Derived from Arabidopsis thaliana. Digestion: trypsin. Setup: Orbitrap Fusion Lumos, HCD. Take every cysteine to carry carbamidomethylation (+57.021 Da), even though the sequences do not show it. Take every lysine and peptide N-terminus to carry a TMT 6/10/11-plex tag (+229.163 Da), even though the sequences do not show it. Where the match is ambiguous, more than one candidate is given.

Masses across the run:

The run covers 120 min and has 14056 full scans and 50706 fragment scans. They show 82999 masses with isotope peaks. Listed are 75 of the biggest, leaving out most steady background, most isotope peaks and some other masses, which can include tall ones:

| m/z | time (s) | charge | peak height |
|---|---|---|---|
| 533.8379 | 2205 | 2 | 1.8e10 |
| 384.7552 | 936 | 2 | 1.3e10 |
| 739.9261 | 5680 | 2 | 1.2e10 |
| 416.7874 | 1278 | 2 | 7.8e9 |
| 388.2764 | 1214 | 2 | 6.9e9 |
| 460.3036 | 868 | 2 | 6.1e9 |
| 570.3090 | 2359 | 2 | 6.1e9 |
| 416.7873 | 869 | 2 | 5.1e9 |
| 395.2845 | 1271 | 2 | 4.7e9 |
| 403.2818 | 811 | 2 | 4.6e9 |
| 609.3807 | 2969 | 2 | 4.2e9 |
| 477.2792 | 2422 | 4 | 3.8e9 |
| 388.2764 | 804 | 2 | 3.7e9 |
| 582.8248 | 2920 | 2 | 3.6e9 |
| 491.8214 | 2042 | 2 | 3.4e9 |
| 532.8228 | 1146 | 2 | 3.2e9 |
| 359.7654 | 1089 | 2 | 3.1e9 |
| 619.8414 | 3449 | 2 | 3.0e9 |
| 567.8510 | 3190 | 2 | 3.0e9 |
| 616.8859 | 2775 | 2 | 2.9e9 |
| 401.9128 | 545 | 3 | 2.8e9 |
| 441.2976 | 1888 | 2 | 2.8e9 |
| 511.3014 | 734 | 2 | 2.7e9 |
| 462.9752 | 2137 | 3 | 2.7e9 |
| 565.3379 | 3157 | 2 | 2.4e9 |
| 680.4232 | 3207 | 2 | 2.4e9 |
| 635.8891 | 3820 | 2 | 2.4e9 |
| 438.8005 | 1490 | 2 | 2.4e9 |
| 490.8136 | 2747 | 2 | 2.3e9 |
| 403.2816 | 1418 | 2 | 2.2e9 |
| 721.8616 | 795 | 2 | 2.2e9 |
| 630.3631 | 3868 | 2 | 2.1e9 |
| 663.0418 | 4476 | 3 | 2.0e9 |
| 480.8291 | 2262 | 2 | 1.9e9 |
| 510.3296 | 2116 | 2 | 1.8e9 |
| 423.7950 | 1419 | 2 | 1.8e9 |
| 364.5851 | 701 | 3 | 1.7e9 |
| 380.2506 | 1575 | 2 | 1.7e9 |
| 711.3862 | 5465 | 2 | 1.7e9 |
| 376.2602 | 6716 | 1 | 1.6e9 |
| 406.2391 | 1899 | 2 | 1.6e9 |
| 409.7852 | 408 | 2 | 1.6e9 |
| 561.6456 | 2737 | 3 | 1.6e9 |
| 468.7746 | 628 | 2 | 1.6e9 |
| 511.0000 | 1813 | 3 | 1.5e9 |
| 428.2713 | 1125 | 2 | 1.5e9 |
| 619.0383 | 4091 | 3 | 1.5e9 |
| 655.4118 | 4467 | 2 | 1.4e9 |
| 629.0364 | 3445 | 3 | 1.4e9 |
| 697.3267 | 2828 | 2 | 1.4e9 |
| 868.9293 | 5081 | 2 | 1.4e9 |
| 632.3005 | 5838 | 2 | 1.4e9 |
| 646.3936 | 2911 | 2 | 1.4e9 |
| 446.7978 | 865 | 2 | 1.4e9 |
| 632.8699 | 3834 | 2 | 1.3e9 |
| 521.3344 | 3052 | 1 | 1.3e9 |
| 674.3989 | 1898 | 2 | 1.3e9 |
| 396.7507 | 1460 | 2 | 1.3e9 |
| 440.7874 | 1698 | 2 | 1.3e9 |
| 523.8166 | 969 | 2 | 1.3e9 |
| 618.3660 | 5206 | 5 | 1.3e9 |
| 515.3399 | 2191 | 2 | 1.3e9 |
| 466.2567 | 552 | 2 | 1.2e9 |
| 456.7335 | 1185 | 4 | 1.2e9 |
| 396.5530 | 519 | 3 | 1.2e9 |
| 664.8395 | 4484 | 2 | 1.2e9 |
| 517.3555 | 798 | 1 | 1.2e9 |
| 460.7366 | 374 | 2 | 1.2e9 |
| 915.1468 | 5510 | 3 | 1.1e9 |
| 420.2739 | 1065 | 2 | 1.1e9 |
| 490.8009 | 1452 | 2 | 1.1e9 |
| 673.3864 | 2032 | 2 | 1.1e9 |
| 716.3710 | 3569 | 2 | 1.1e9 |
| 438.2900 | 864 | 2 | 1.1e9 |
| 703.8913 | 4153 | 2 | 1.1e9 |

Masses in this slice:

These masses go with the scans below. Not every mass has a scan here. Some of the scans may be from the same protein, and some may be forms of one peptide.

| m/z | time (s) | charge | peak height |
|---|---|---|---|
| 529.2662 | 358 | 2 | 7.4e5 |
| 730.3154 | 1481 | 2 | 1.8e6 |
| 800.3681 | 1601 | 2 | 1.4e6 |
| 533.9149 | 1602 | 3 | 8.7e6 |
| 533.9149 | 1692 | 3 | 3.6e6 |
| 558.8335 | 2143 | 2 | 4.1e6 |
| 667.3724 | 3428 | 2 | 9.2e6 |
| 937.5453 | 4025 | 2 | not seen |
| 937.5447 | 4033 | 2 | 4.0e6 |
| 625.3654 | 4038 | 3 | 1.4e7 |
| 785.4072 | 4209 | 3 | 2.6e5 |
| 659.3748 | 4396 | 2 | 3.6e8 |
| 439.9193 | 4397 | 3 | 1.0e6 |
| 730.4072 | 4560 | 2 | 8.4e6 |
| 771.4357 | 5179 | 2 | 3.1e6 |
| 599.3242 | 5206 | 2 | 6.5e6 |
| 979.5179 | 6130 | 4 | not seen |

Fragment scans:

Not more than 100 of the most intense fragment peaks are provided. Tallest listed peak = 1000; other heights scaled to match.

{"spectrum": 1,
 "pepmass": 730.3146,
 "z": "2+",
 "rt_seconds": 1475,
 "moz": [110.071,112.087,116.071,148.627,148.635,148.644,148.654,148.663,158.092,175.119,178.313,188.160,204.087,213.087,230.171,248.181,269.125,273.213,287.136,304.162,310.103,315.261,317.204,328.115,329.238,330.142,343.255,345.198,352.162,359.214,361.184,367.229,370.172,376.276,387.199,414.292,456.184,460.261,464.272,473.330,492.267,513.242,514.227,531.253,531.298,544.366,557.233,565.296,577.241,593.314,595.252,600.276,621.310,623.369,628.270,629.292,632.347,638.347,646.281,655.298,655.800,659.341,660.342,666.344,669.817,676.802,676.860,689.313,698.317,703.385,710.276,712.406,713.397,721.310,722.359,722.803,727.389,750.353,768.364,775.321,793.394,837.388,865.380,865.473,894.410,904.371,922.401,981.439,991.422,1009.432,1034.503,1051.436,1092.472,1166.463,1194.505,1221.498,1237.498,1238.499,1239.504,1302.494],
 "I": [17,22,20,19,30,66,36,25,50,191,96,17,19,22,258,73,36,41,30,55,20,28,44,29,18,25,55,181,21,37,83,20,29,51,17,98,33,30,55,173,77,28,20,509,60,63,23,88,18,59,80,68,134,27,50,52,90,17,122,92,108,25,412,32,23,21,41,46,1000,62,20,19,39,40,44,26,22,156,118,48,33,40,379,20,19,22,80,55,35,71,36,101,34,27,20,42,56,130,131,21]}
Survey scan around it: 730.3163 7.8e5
Peptide call: DFEEN[+0.9840]GSM[+15.9949]ER
ID confidence: confident
Fragment ions: {"y1": 175.119, "y2": 304.162, "y5": 595.252, "y6": 710.276, "b1": 345.198, "b2": 492.267, "b3": 621.310, "b4": 750.353, "b5": 865.380, "b6": 922.401, "b7": 1009.432, "y1-NH3": 158.092, "y2-NH3": 287.136, "y3-CH4SO": 387.199, "y5-CH4SO": 531.253, "y5-H2O": 577.241, "y6-CH4SO": 646.281, "y7-CH4SO": 775.321, "y8-CH4SO": 904.371, "y9-CH4SO": 1051.436, "b7-H2O": 991.422, "b8-CH4SO": 1092.472, "a1": 317.204, "a2": 464.272, "a3": 593.314, "a4": 722.359, "a5": 837.388, "a6": 894.410, "a7": 981.439, "p-CH4SO++": 698.317, "p-H2O++": 721.310, "Imm-R-NH3": 112.087, "tag ion": 230.171}

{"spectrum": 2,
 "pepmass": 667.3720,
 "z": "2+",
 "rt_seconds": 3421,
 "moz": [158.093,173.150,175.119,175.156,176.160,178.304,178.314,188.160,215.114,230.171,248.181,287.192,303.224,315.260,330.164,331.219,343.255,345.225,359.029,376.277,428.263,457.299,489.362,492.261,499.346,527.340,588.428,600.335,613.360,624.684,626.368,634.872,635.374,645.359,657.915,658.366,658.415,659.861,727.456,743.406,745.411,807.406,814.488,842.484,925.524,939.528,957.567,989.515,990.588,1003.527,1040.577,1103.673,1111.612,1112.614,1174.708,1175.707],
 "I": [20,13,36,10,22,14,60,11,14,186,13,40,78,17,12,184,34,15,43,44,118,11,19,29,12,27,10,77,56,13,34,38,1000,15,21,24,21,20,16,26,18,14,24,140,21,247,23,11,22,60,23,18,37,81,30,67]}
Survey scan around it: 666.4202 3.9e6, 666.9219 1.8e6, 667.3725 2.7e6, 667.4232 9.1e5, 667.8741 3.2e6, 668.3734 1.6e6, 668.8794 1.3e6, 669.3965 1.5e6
Peptide call: TPVSLDM[+15.9949]LGR
ID confidence: confident
Fragment ions: {"y1": 175.119, "y3": 345.225, "y4": 492.261, "y7": 807.406, "y9": 1003.527, "b1": 331.219, "b3": 527.340, "b5": 727.456, "b6": 842.484, "b7": 989.515, "y1-NH3": 158.093, "y2-NH3": 215.114, "y4-CH4SO": 428.263, "y7-CH4SO": 743.406, "y9-CH4SO": 939.528, "b7-CH4SO": 925.524, "a1": 303.224, "a3": 499.346, "a6": 814.488, "p-CH4SO++": 635.374, "p-H2O++": 658.366, "tag ion": 230.171}

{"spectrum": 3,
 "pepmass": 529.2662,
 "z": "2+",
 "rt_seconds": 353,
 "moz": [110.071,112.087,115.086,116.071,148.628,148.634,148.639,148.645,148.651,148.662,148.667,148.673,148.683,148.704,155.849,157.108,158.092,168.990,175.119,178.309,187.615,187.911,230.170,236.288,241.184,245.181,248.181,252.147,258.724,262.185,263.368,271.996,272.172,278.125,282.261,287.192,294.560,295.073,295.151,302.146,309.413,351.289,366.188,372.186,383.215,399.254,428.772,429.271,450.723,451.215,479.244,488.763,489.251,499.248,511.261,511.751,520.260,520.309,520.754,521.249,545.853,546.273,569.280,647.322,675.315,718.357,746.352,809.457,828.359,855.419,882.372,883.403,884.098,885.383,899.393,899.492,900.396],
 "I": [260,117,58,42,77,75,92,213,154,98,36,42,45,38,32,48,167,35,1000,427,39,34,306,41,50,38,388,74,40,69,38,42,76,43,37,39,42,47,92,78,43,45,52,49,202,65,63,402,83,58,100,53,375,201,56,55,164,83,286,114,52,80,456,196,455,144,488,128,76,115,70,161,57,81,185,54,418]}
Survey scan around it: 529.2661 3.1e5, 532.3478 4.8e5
Peptide call: GSDGEAHR
ID confidence: confident
Fragment ions: {"y1": 175.119, "y3": 383.215, "y5": 569.280, "b1": 287.192, "b3": 489.251, "b4": 546.273, "b5": 675.315, "b6": 746.352, "b7": 883.403, "y1-H2O": 157.108, "y1-NH3": 158.092, "y2-NH3": 295.151, "y3-NH3": 366.188, "a5": 647.322, "a6": 718.357, "a7": 855.419, "p-H2O++": 520.260, "p-NH3++": 520.754, "Imm-H": 110.071, "Imm-R-NH3": 112.087, "tag ion": 230.170}

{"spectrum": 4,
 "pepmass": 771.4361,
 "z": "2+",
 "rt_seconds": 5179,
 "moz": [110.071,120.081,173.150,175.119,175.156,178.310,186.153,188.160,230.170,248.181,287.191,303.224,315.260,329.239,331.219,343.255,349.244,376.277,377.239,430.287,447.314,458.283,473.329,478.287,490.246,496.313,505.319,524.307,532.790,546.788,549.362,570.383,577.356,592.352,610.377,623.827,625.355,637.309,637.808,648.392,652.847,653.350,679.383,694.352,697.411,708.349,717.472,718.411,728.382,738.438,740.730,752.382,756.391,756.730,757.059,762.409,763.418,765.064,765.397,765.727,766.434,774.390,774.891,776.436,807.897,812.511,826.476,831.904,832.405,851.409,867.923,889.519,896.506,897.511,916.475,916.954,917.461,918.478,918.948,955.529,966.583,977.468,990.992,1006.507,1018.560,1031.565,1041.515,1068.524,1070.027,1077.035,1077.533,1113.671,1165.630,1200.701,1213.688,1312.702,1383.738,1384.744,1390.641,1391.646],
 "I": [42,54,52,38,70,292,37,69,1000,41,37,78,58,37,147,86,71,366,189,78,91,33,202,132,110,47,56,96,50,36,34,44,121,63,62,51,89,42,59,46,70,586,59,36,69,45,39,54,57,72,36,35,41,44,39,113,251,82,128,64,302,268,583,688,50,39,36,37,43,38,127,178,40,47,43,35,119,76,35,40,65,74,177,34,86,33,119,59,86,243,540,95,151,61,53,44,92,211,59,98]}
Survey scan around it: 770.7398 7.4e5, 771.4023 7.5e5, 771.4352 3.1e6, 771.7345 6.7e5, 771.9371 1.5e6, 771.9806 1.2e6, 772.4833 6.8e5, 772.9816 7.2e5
Peptide call: FFELPSSEK
ID confidence: confident
Fragment ions: {"y1": 376.277, "y2": 505.319, "y3": 592.352, "y4": 679.383, "y5": 776.436, "y6": 889.519, "y7": 1018.560, "y8": 1165.630, "b1": 377.239, "b2": 524.307, "b3": 653.350, "b4": 766.434, "a1": 349.244, "a2": 496.313, "a3": 625.355, "a4": 738.438, "Imm-F": 120.081, "tag ion": 230.170}

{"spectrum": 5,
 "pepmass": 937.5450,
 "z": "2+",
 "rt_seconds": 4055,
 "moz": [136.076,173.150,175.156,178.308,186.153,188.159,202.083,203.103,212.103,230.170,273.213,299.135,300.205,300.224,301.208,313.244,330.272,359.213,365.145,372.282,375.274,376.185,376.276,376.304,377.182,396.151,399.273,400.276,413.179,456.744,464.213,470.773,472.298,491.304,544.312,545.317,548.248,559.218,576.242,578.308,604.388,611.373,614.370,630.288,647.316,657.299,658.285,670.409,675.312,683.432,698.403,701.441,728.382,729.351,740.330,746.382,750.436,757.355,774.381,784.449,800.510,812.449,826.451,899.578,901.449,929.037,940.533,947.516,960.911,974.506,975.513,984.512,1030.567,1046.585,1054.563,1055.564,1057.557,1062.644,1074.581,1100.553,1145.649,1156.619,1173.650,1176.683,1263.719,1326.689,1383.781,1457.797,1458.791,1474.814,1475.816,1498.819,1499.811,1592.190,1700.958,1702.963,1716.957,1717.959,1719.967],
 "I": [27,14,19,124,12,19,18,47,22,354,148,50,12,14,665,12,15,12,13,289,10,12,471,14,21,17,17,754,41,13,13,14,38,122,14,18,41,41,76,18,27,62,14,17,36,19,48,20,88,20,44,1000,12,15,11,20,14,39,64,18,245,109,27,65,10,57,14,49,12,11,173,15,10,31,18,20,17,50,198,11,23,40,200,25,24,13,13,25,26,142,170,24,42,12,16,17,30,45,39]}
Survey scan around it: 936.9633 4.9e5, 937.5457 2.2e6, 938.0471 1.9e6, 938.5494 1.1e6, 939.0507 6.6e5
Peptide call: AVPNSNYVVPIDK
ID confidence: confident
Fragment ions: {"y1": 376.276, "y2": 491.304, "y3": 604.388, "y4": 701.441, "y5": 800.510, "y6": 899.578, "y7": 1062.644, "y8": 1176.683, "y9": 1263.719, "y11": 1474.814, "b1": 301.208, "b2": 400.276, "b4": 611.373, "b5": 698.403, "b6": 812.449, "b7": 975.513, "b8": 1074.581, "b9": 1173.650, "b11": 1383.781, "b12": 1498.819, "y4-H2O": 683.432, "y11-NH3": 1457.797, "b8-NH3": 1057.557, "b9-NH3": 1156.619, "a1": 273.213, "a2": 372.282, "a5": 670.409, "a6": 784.449, "a7": 947.516, "a8": 1046.585, "a9": 1145.649, "p-NH3++": 929.037, "internal-NS": 202.083, "internal-PN": 212.103, "internal-PNS": 299.135, "internal-SNY": 365.145, "internal-NYV": 377.182, "internal-PNSN": 413.179, "internal-SNYV": 464.213, "internal-PNSNY": 576.242, "internal-PNSNYV": 675.312, "Imm-Y": 136.076, "tag ion": 230.170, "y11-NH3 13C": 1458.791, "y11 13C": 1475.816, "b12 13C": 1499.811}

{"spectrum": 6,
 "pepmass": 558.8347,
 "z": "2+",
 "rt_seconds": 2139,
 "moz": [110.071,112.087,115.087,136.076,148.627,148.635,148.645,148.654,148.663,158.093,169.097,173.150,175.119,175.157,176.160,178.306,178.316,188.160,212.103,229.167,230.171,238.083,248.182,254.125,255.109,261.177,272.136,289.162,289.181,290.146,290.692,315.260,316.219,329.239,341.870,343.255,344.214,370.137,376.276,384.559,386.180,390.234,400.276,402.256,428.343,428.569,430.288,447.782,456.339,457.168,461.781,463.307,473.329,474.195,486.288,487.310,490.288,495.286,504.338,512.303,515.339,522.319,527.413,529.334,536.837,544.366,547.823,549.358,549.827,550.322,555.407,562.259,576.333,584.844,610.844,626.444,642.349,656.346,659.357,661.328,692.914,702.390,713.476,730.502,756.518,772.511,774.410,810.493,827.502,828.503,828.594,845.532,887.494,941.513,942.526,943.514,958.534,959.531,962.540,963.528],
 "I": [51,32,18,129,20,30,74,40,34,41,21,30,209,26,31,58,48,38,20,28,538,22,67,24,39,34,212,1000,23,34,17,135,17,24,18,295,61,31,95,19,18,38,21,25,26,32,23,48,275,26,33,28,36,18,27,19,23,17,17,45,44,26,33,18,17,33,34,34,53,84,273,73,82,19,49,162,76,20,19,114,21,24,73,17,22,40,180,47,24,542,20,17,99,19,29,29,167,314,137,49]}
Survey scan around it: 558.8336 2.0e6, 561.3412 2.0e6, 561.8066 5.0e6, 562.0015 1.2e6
Peptide call: LLVASDNR
ID confidence: confident
Fragment ions: {"y1": 175.119, "y2": 289.162, "y5": 562.259, "y6": 661.328, "y7": 774.410, "b1": 343.255, "b2": 456.339, "b3": 555.407, "b4": 626.444, "b5": 713.476, "b6": 828.503, "y1-NH3": 158.093, "y2-NH3": 272.136, "y3-H2O": 386.180, "y4-NH3": 474.195, "b6-H2O": 810.493, "a1": 315.260, "a2": 428.343, "a3": 527.413, "p-H2O++": 549.827, "p-NH3++": 550.322, "Imm-R-NH3": 112.087, "tag ion": 230.171}

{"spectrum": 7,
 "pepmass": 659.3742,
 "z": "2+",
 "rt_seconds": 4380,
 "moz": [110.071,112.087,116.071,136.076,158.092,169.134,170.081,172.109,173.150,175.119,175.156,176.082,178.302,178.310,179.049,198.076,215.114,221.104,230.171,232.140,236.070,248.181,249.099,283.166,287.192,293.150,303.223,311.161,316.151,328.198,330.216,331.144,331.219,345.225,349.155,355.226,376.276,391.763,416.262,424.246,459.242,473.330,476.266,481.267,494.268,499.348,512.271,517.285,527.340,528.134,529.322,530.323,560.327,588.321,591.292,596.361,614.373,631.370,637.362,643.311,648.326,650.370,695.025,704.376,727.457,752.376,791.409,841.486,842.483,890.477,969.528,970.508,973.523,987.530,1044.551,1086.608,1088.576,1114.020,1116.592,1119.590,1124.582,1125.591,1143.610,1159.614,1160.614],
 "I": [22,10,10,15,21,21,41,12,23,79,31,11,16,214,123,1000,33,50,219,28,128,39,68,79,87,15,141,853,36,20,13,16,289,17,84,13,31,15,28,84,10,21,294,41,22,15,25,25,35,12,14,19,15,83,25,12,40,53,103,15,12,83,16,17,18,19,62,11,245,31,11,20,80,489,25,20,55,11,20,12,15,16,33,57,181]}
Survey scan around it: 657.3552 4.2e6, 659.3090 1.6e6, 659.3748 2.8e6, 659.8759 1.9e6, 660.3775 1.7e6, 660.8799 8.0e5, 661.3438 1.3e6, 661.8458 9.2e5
Against scan 2, this peptide measures about 16.00 Da lighter. Shared peaks include that scan's b1, b3, b5, b6, y1 and y3. Moved by the same mass: that scan's b7 to 973.523, y4 to 476.266, y7 to 791.409, y9 to 987.530.
Peptide call: TPVSLDMLGR
ID confidence: confident
Fragment ions: {"y1": 175.119, "y2": 232.140, "y3": 345.225, "y4": 476.266, "y5": 591.292, "y6": 704.376, "y7": 791.409, "y8": 890.477, "y9": 987.530, "y9++": 494.268, "b1": 331.219, "b3": 527.340, "b4": 614.373, "b5": 727.457, "b6": 842.483, "b7": 973.523, "b8": 1086.608, "y1-NH3": 158.092, "y2-NH3": 215.114, "y3-NH3": 328.198, "y4-NH3": 459.242, "y9-H2O": 969.528, "y9-NH3": 970.508, "b4-H2O": 596.361, "a1": 303.223, "a3": 499.348, "p-H2O++": 650.370, "internal-SLD": 316.151, "internal-PVSLD": 512.271, "internal-PVSLDM": 643.311, "Imm-R-NH3": 112.087, "tag ion": 230.171}

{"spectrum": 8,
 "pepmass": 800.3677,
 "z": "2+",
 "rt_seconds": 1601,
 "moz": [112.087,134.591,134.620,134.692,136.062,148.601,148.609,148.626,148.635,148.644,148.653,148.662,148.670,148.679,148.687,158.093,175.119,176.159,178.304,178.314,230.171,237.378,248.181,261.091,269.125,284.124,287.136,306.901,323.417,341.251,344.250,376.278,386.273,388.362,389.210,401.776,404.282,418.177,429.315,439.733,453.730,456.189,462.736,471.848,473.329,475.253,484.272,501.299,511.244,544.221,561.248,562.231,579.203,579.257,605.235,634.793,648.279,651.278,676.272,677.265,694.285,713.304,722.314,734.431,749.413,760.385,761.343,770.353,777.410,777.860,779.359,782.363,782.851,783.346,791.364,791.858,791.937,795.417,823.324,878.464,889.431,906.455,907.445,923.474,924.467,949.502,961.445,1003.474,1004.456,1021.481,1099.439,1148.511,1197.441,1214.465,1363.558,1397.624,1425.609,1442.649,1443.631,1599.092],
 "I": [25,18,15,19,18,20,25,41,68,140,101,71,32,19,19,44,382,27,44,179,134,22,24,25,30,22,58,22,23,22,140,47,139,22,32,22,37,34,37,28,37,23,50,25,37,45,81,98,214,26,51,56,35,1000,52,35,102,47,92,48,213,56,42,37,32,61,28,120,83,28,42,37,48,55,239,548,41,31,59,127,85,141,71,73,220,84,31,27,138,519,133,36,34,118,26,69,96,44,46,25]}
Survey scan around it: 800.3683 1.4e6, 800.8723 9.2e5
Peptide call: RDFEEN[+0.9840]GSMER
ID confidence: confident
Fragment ions: {"y1": 175.119, "y5": 579.257, "y6": 694.285, "y7": 823.324, "y9": 1099.439, "y10": 1214.465, "b1": 386.273, "b2": 501.299, "b4": 777.410, "b5": 906.455, "b5++": 453.730, "b6": 1021.481, "b6++": 511.244, "b10": 1425.609, "y1-NH3": 158.093, "y2-NH3": 287.136, "y3-NH3": 418.177, "y5-H2O": 561.248, "y5-NH3": 562.231, "y6-H2O": 676.272, "y10-NH3": 1197.441, "b2-NH3": 484.272, "b4-NH3": 760.385, "b5-NH3": 889.431, "b6-H2O": 1003.474, "b6-NH3": 1004.456, "b8-NH3": 1148.511, "a4": 749.413, "a5": 878.464, "a10": 1397.624, "p-H2O++": 791.364, "p-NH3++": 791.858, "internal-ME": 261.091, "Imm-R-NH3": 112.087, "tag ion": 230.171}

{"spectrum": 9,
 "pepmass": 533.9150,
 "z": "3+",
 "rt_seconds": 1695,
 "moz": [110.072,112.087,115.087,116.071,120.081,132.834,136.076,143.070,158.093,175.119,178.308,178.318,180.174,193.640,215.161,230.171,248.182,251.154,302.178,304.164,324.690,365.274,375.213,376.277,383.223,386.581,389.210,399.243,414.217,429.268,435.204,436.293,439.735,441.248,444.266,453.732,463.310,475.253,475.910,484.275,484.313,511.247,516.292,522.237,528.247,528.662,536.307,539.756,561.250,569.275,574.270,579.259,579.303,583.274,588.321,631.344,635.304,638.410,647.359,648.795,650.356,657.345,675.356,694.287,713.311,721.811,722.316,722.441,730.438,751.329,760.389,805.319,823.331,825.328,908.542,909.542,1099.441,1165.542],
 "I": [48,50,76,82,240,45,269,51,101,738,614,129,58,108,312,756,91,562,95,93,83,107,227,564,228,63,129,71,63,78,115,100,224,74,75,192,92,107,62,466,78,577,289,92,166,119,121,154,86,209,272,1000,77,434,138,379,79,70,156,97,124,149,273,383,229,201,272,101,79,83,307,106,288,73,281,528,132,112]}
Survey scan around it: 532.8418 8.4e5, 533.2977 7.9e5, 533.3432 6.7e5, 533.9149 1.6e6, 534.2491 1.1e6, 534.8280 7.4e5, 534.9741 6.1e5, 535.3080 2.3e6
The same neutral mass as scan 8, in a different charge state, but 2 min later. Shared peaks include that scan's b5++, b6++, y1, y5, y6, y7 and y9.
Peptide call: RDFEEN[+0.9840]GSMER
ID confidence: confident
Fragment ions: {"y1": 175.119, "y2": 304.164, "y3": 435.204, "y4": 522.237, "y5": 579.259, "y6": 694.287, "y7": 823.331, "y9": 1099.441, "b1++": 193.640, "b2++": 251.154, "b3++": 324.690, "b4++": 389.210, "b5++": 453.732, "b6++": 511.247, "b7++": 539.756, "b8": 1165.542, "b8++": 583.274, "b9++": 648.795, "b10++": 713.311, "y1-NH3": 158.093, "y5-H2O": 561.250, "y7-H2O": 805.319, "b2-NH3": 484.275, "b3-NH3": 631.344, "b4-NH3": 760.389, "b8-H2O++": 574.270, "p-NH3+++": 528.247, "Imm-R-NH3": 112.087, "Imm-F": 120.081, "tag ion": 230.171}

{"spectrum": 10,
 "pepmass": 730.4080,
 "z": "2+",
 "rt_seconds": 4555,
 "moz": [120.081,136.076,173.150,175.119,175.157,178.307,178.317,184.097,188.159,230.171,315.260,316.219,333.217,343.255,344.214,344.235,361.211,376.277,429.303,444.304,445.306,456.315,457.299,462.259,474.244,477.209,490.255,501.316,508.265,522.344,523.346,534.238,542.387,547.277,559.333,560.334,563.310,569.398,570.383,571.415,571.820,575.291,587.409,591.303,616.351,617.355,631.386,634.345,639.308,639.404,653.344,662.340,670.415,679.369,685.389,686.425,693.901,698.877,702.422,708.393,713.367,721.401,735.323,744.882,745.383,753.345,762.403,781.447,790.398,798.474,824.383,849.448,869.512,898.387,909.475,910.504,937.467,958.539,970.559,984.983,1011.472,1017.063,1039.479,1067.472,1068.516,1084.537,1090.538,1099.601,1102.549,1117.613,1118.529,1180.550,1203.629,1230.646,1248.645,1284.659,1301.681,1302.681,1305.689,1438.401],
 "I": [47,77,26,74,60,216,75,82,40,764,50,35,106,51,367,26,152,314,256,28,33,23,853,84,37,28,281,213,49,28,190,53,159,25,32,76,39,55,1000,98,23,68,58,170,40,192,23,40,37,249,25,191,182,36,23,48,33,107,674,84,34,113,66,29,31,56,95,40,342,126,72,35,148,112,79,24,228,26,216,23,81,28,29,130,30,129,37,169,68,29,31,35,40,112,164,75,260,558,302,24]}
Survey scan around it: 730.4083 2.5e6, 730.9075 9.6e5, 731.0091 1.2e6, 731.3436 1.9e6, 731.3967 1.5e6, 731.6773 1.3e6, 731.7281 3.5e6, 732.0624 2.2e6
Peptide call: METAQFFK
ID confidence: confident
Fragment ions: {"y1": 376.277, "y2": 523.346, "y3": 670.415, "y4": 798.474, "y5": 869.512, "y6": 970.559, "y7": 1099.601, "b1": 361.211, "b2": 490.255, "b3": 591.303, "b4": 662.340, "b5": 790.398, "b6": 937.467, "b7": 1084.537, "y4-NH3": 781.447, "a1": 333.217, "a2": 462.259, "a3": 563.310, "a4": 634.345, "a5": 762.403, "a6": 909.475, "p-H2O++": 721.401, "Imm-F": 120.081, "tag ion": 230.171}

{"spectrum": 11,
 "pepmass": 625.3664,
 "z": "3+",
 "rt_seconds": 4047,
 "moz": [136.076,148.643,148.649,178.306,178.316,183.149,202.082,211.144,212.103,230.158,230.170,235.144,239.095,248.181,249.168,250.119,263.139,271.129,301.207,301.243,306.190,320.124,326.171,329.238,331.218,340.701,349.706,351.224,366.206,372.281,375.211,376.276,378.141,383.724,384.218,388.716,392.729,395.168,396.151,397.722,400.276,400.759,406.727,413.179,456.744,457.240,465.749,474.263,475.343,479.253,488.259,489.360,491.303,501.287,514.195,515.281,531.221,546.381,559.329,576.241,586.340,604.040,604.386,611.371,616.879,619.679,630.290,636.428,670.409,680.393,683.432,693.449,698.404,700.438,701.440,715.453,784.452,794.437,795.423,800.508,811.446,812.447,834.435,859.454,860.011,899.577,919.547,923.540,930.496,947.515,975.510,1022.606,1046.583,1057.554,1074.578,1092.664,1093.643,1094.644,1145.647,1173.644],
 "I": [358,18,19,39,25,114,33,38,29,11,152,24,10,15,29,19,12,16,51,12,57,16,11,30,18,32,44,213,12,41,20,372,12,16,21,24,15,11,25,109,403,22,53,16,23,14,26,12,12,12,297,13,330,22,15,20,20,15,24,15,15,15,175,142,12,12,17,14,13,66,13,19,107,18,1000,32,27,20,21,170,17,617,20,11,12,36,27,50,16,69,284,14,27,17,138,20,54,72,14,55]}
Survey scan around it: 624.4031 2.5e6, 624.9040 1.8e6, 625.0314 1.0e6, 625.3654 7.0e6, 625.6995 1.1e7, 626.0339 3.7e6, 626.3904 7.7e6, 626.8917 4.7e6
The same neutral mass as scan 5, in a different charge state and at about the same time. The peaks in common include that scan's b8, b9, y1, y2, y3, y4, y5 and y6.
Peptide call: AVPNSNYVVPIDK
ID confidence: confident
Fragment ions: {"y1": 376.276, "y2": 491.303, "y3": 604.386, "y4": 701.440, "y4++": 351.224, "y5": 800.508, "y5++": 400.759, "y6": 899.577, "b1": 301.207, "b2": 400.276, "b4": 611.371, "b5": 698.404, "b6": 812.447, "b7": 975.510, "b8": 1074.578, "b9": 1173.644, "y4-H2O": 683.432, "b5-H2O": 680.393, "b6-H2O": 794.437, "b6-NH3": 795.423, "b8-NH3": 1057.554, "a2": 372.281, "a5": 670.409, "a6": 784.452, "a7": 947.515, "a8": 1046.583, "a9": 1145.647, "internal-PI-CO": 183.149, "internal-NS": 202.082, "internal-PI": 211.144, "internal-PN": 212.103, "internal-YV-CO": 235.144, "internal-YV": 263.139, "internal-PID": 326.171, "internal-PNSN": 413.179, "internal-PNSNY": 576.241, "Imm-Y": 136.076, "tag ion": 230.170}

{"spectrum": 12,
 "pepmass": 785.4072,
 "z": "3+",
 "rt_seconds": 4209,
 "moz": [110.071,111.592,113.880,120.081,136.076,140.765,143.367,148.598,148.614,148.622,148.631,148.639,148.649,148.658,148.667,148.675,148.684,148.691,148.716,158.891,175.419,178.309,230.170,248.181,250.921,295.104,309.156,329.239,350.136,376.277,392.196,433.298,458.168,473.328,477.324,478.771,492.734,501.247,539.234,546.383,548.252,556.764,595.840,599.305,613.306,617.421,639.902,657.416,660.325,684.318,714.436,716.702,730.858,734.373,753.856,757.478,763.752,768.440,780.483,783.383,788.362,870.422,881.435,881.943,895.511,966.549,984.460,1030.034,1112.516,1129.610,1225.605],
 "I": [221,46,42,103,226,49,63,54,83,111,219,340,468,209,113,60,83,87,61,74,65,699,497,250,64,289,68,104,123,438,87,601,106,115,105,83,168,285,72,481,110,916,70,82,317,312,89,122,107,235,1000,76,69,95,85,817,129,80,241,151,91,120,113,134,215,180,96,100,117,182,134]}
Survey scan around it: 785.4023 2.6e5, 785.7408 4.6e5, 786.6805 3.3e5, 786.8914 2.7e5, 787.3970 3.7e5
Peptide call: DHSDVSNQLYAN[+0.9840]YAIGK
ID confidence: confident
Fragment ions: {"y1": 376.277, "y2": 433.298, "y3": 546.383, "y4": 617.421, "y5": 780.483, "y6": 895.511, "y7": 966.549, "y8": 1129.610, "b4": 684.318, "b5": 783.383, "b5++": 392.196, "b6": 870.422, "b7": 984.460, "b7++": 492.734, "b8": 1112.516, "b8++": 556.764, "b9": 1225.605, "b9++": 613.306, "b8-NH3++": 548.252, "internal-YAN[+0.9840]": 350.136, "Imm-H": 110.071, "Imm-Y": 136.076, "tag ion": 230.170}

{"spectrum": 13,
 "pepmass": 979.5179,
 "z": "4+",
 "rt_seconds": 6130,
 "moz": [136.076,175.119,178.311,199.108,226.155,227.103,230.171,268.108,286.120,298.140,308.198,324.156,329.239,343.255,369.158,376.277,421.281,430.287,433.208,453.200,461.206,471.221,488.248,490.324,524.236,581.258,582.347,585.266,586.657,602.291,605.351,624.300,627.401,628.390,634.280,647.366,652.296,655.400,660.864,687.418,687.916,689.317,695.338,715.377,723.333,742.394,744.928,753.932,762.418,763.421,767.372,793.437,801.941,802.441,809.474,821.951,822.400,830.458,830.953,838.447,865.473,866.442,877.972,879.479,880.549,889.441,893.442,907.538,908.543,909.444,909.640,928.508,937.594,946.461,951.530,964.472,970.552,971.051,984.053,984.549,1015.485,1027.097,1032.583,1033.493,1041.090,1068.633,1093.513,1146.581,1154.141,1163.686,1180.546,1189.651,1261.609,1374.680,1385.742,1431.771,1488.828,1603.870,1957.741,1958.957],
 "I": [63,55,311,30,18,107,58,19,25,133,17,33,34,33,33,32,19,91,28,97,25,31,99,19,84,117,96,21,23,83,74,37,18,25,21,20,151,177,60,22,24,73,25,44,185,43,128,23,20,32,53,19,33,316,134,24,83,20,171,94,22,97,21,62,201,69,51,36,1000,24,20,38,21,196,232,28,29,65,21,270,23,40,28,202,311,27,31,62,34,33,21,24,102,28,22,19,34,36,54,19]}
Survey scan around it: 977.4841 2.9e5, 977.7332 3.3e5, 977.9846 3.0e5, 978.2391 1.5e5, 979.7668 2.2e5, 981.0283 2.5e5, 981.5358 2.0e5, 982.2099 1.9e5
Peptide call: IFN[+0.9840]GSGKPIDNGPPILPEAYLDISGSSINPSER selected as M+1
ID confidence: probable
Fragment ions: {"y1": 175.119, "y4": 488.248, "y5": 602.291, "y6": 715.377, "y8": 889.441, "y9": 946.461, "y10": 1033.493, "y11": 1146.581, "y12": 1261.609, "y13": 1374.680, "b1": 343.255, "b2": 490.324, "b3": 605.351, "b7": 1163.686, "b7++": 582.347, "b9++": 687.418, "b10++": 744.928, "b11++": 801.941, "b12++": 830.458, "b15++": 984.053, "y4-NH3": 471.221, "y5-NH3": 585.266, "y10-H2O": 1015.485, "y17-NH3++": 909.444, "b11-NH3++": 793.437, "b12-NH3++": 821.951, "internal-PEA": 298.140, "internal-PPI": 308.198, "internal-PPIL": 421.281, "internal-PEAY": 461.206, "internal-PEAYLD": 689.317, "Imm-Y": 136.076, "tag ion": 230.171, "b9++ 13C": 687.916, "b11++ 13C": 802.441, "b12++ 13C": 830.953, "b15++ 13C": 984.549}

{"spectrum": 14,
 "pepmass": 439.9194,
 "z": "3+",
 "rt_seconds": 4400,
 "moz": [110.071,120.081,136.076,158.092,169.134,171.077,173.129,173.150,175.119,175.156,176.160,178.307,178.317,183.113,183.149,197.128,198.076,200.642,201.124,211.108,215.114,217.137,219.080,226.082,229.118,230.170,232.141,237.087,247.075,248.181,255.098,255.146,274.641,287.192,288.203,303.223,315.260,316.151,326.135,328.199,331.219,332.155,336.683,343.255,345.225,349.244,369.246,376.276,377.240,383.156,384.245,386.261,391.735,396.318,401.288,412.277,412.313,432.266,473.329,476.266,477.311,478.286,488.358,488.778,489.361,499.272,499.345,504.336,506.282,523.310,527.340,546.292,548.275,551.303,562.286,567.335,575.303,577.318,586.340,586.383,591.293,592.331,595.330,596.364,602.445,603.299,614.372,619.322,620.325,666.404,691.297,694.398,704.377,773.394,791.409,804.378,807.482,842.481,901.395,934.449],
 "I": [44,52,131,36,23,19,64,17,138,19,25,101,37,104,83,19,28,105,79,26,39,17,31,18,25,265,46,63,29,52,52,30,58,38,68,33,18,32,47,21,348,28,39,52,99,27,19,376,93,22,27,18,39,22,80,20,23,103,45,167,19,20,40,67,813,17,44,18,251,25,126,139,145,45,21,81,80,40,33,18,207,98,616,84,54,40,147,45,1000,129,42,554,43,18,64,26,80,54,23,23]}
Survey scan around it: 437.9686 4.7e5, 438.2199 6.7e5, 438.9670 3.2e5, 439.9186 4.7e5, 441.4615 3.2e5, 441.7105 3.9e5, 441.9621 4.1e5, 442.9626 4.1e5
Same neutral mass as scan 7, at another charge and at about the same time. The peaks in common include scan 7's b6, y1, y2, y3, y4, y5, y6 and y7.
Peptide call: TPVSLDMLGR
ID confidence: confident
Fragment ions: {"y1": 175.119, "y2": 232.141, "y3": 345.225, "y4": 476.266, "y5": 591.293, "y6": 704.377, "y7": 791.409, "b1": 331.219, "b3": 527.340, "b4": 614.372, "b6": 842.481, "y1-NH3": 158.092, "y2-NH3": 215.114, "y3-NH3": 328.199, "y7-H2O": 773.394, "b4-H2O": 596.364, "a1": 303.223, "a3": 499.345, "tag ion": 230.170}

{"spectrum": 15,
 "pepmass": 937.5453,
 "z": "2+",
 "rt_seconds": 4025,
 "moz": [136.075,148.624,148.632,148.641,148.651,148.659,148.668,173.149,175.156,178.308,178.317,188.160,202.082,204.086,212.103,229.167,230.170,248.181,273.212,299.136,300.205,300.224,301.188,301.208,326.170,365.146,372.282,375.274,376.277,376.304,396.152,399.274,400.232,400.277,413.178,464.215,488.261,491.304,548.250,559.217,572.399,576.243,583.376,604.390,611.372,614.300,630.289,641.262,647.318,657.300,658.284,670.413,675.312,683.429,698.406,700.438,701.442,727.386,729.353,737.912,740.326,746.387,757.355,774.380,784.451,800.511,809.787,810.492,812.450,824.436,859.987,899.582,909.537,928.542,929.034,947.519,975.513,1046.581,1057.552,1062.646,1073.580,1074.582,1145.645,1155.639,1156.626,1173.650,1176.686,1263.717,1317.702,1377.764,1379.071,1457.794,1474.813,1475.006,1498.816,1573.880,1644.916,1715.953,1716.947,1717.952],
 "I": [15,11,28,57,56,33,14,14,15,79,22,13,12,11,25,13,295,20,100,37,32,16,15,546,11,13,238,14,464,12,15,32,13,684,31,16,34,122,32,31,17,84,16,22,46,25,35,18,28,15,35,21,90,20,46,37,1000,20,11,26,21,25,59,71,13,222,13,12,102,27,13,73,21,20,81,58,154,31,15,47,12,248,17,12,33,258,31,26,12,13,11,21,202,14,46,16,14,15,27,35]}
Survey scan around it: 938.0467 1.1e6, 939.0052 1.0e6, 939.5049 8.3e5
The same precursor as scan 5. Shared peaks include scan 5's y3, y4, y5, y6, y7, y8, y9 and y11.
Peptide call: AVPNSNYVVPIDK
ID confidence: confident
Fragment ions: {"y1": 376.277, "y2": 491.304, "y3": 604.390, "y4": 701.442, "y5": 800.511, "y6": 899.582, "y7": 1062.646, "y8": 1176.686, "y9": 1263.717, "y10": 1377.764, "y11": 1474.813, "y11++": 737.912, "y12": 1573.880, "b1": 301.208, "b2": 400.277, "b4": 611.372, "b5": 698.406, "b6": 812.450, "b7": 975.513, "b8": 1074.582, "b9": 1173.650, "b12": 1498.816, "y4-H2O": 683.429, "y11-NH3": 1457.794, "b8-NH3": 1057.552, "b9-H2O": 1155.639, "b9-NH3": 1156.626, "a1": 273.212, "a2": 372.282, "a4": 583.376, "a5": 670.413, "a6": 784.451, "a7": 947.519, "a8": 1046.581, "p-H2O++": 928.542, "p-NH3++": 929.034, "internal-NS": 202.082, "internal-PN": 212.103, "internal-PNS": 299.136, "internal-PID": 326.170, "internal-SNY": 365.146, "internal-PNSN": 413.178, "internal-SNYV": 464.215, "internal-PNSNY": 576.243, "internal-PNSNYV": 675.312, "Imm-Y": 136.075, "tag ion": 230.170}

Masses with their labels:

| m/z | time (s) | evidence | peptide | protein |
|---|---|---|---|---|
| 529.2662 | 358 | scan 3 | GSDGEAHR | RAD52-2 |
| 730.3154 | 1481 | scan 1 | DFEEN[+0.9840]GSM[+15.9949]ER | VHA-B2 (or a close relative) |
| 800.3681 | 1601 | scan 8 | RDFEEN[+0.9840]GSMER | VHA-B2 (or a close relative) |
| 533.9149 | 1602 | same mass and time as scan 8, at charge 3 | RDFEEN[+0.9840]GSMER | VHA-B2 (or a close relative) |
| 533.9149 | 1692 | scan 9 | RDFEEN[+0.9840]GSMER | VHA-B2 (or a close relative) |
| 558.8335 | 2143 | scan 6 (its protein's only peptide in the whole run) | LLVASDNR | UGT71B1 (rests on one peptide) |
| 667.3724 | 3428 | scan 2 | TPVSLDM[+15.9949]LGR | VHA-B2 (or a close relative) |
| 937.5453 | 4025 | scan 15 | AVPNSNYVVPIDK | RAD52-2 |
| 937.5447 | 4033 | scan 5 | AVPNSNYVVPIDK | RAD52-2 |
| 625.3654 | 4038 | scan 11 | AVPNSNYVVPIDK | RAD52-2 |
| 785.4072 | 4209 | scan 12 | DHSDVSNQLYAN[+0.9840]YAIGK | VHA-B2 (or a close relative) |
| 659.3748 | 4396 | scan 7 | TPVSLDMLGR | VHA-B2 (or a close relative) |
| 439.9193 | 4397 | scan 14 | TPVSLDMLGR | VHA-B2 (or a close relative) |
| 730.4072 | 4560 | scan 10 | METAQFFK | VHA-B2 (or a close relative) |
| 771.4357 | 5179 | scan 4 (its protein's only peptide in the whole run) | FFELPSSEK | FLS1 (rests on one peptide) |
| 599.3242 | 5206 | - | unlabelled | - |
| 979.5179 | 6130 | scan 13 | IFN[+0.9840]GSGKPIDNGPPILPEAYLDISGSSINPSER selected as M+1 | VHA-B2 (or a close relative) |

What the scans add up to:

- Scans 1, 2, 7, 8, 9, 10, 12, 13 and 14: 6 peptides of V-type proton ATPase subunit B2 (VHA-B2, Q9SZN1). These scans cover residues 94-136, 215-233 and 391-407 of its 487 residues. Each could also come from a close relative.
- Scans 3, 5, 11 and 15: 2 peptides of DNA repair RAD52-like protein 2, chloroplastic (RAD52-2, Q9FIJ4). These scans cover residues 55-67 and 151-158 of its 199 residues.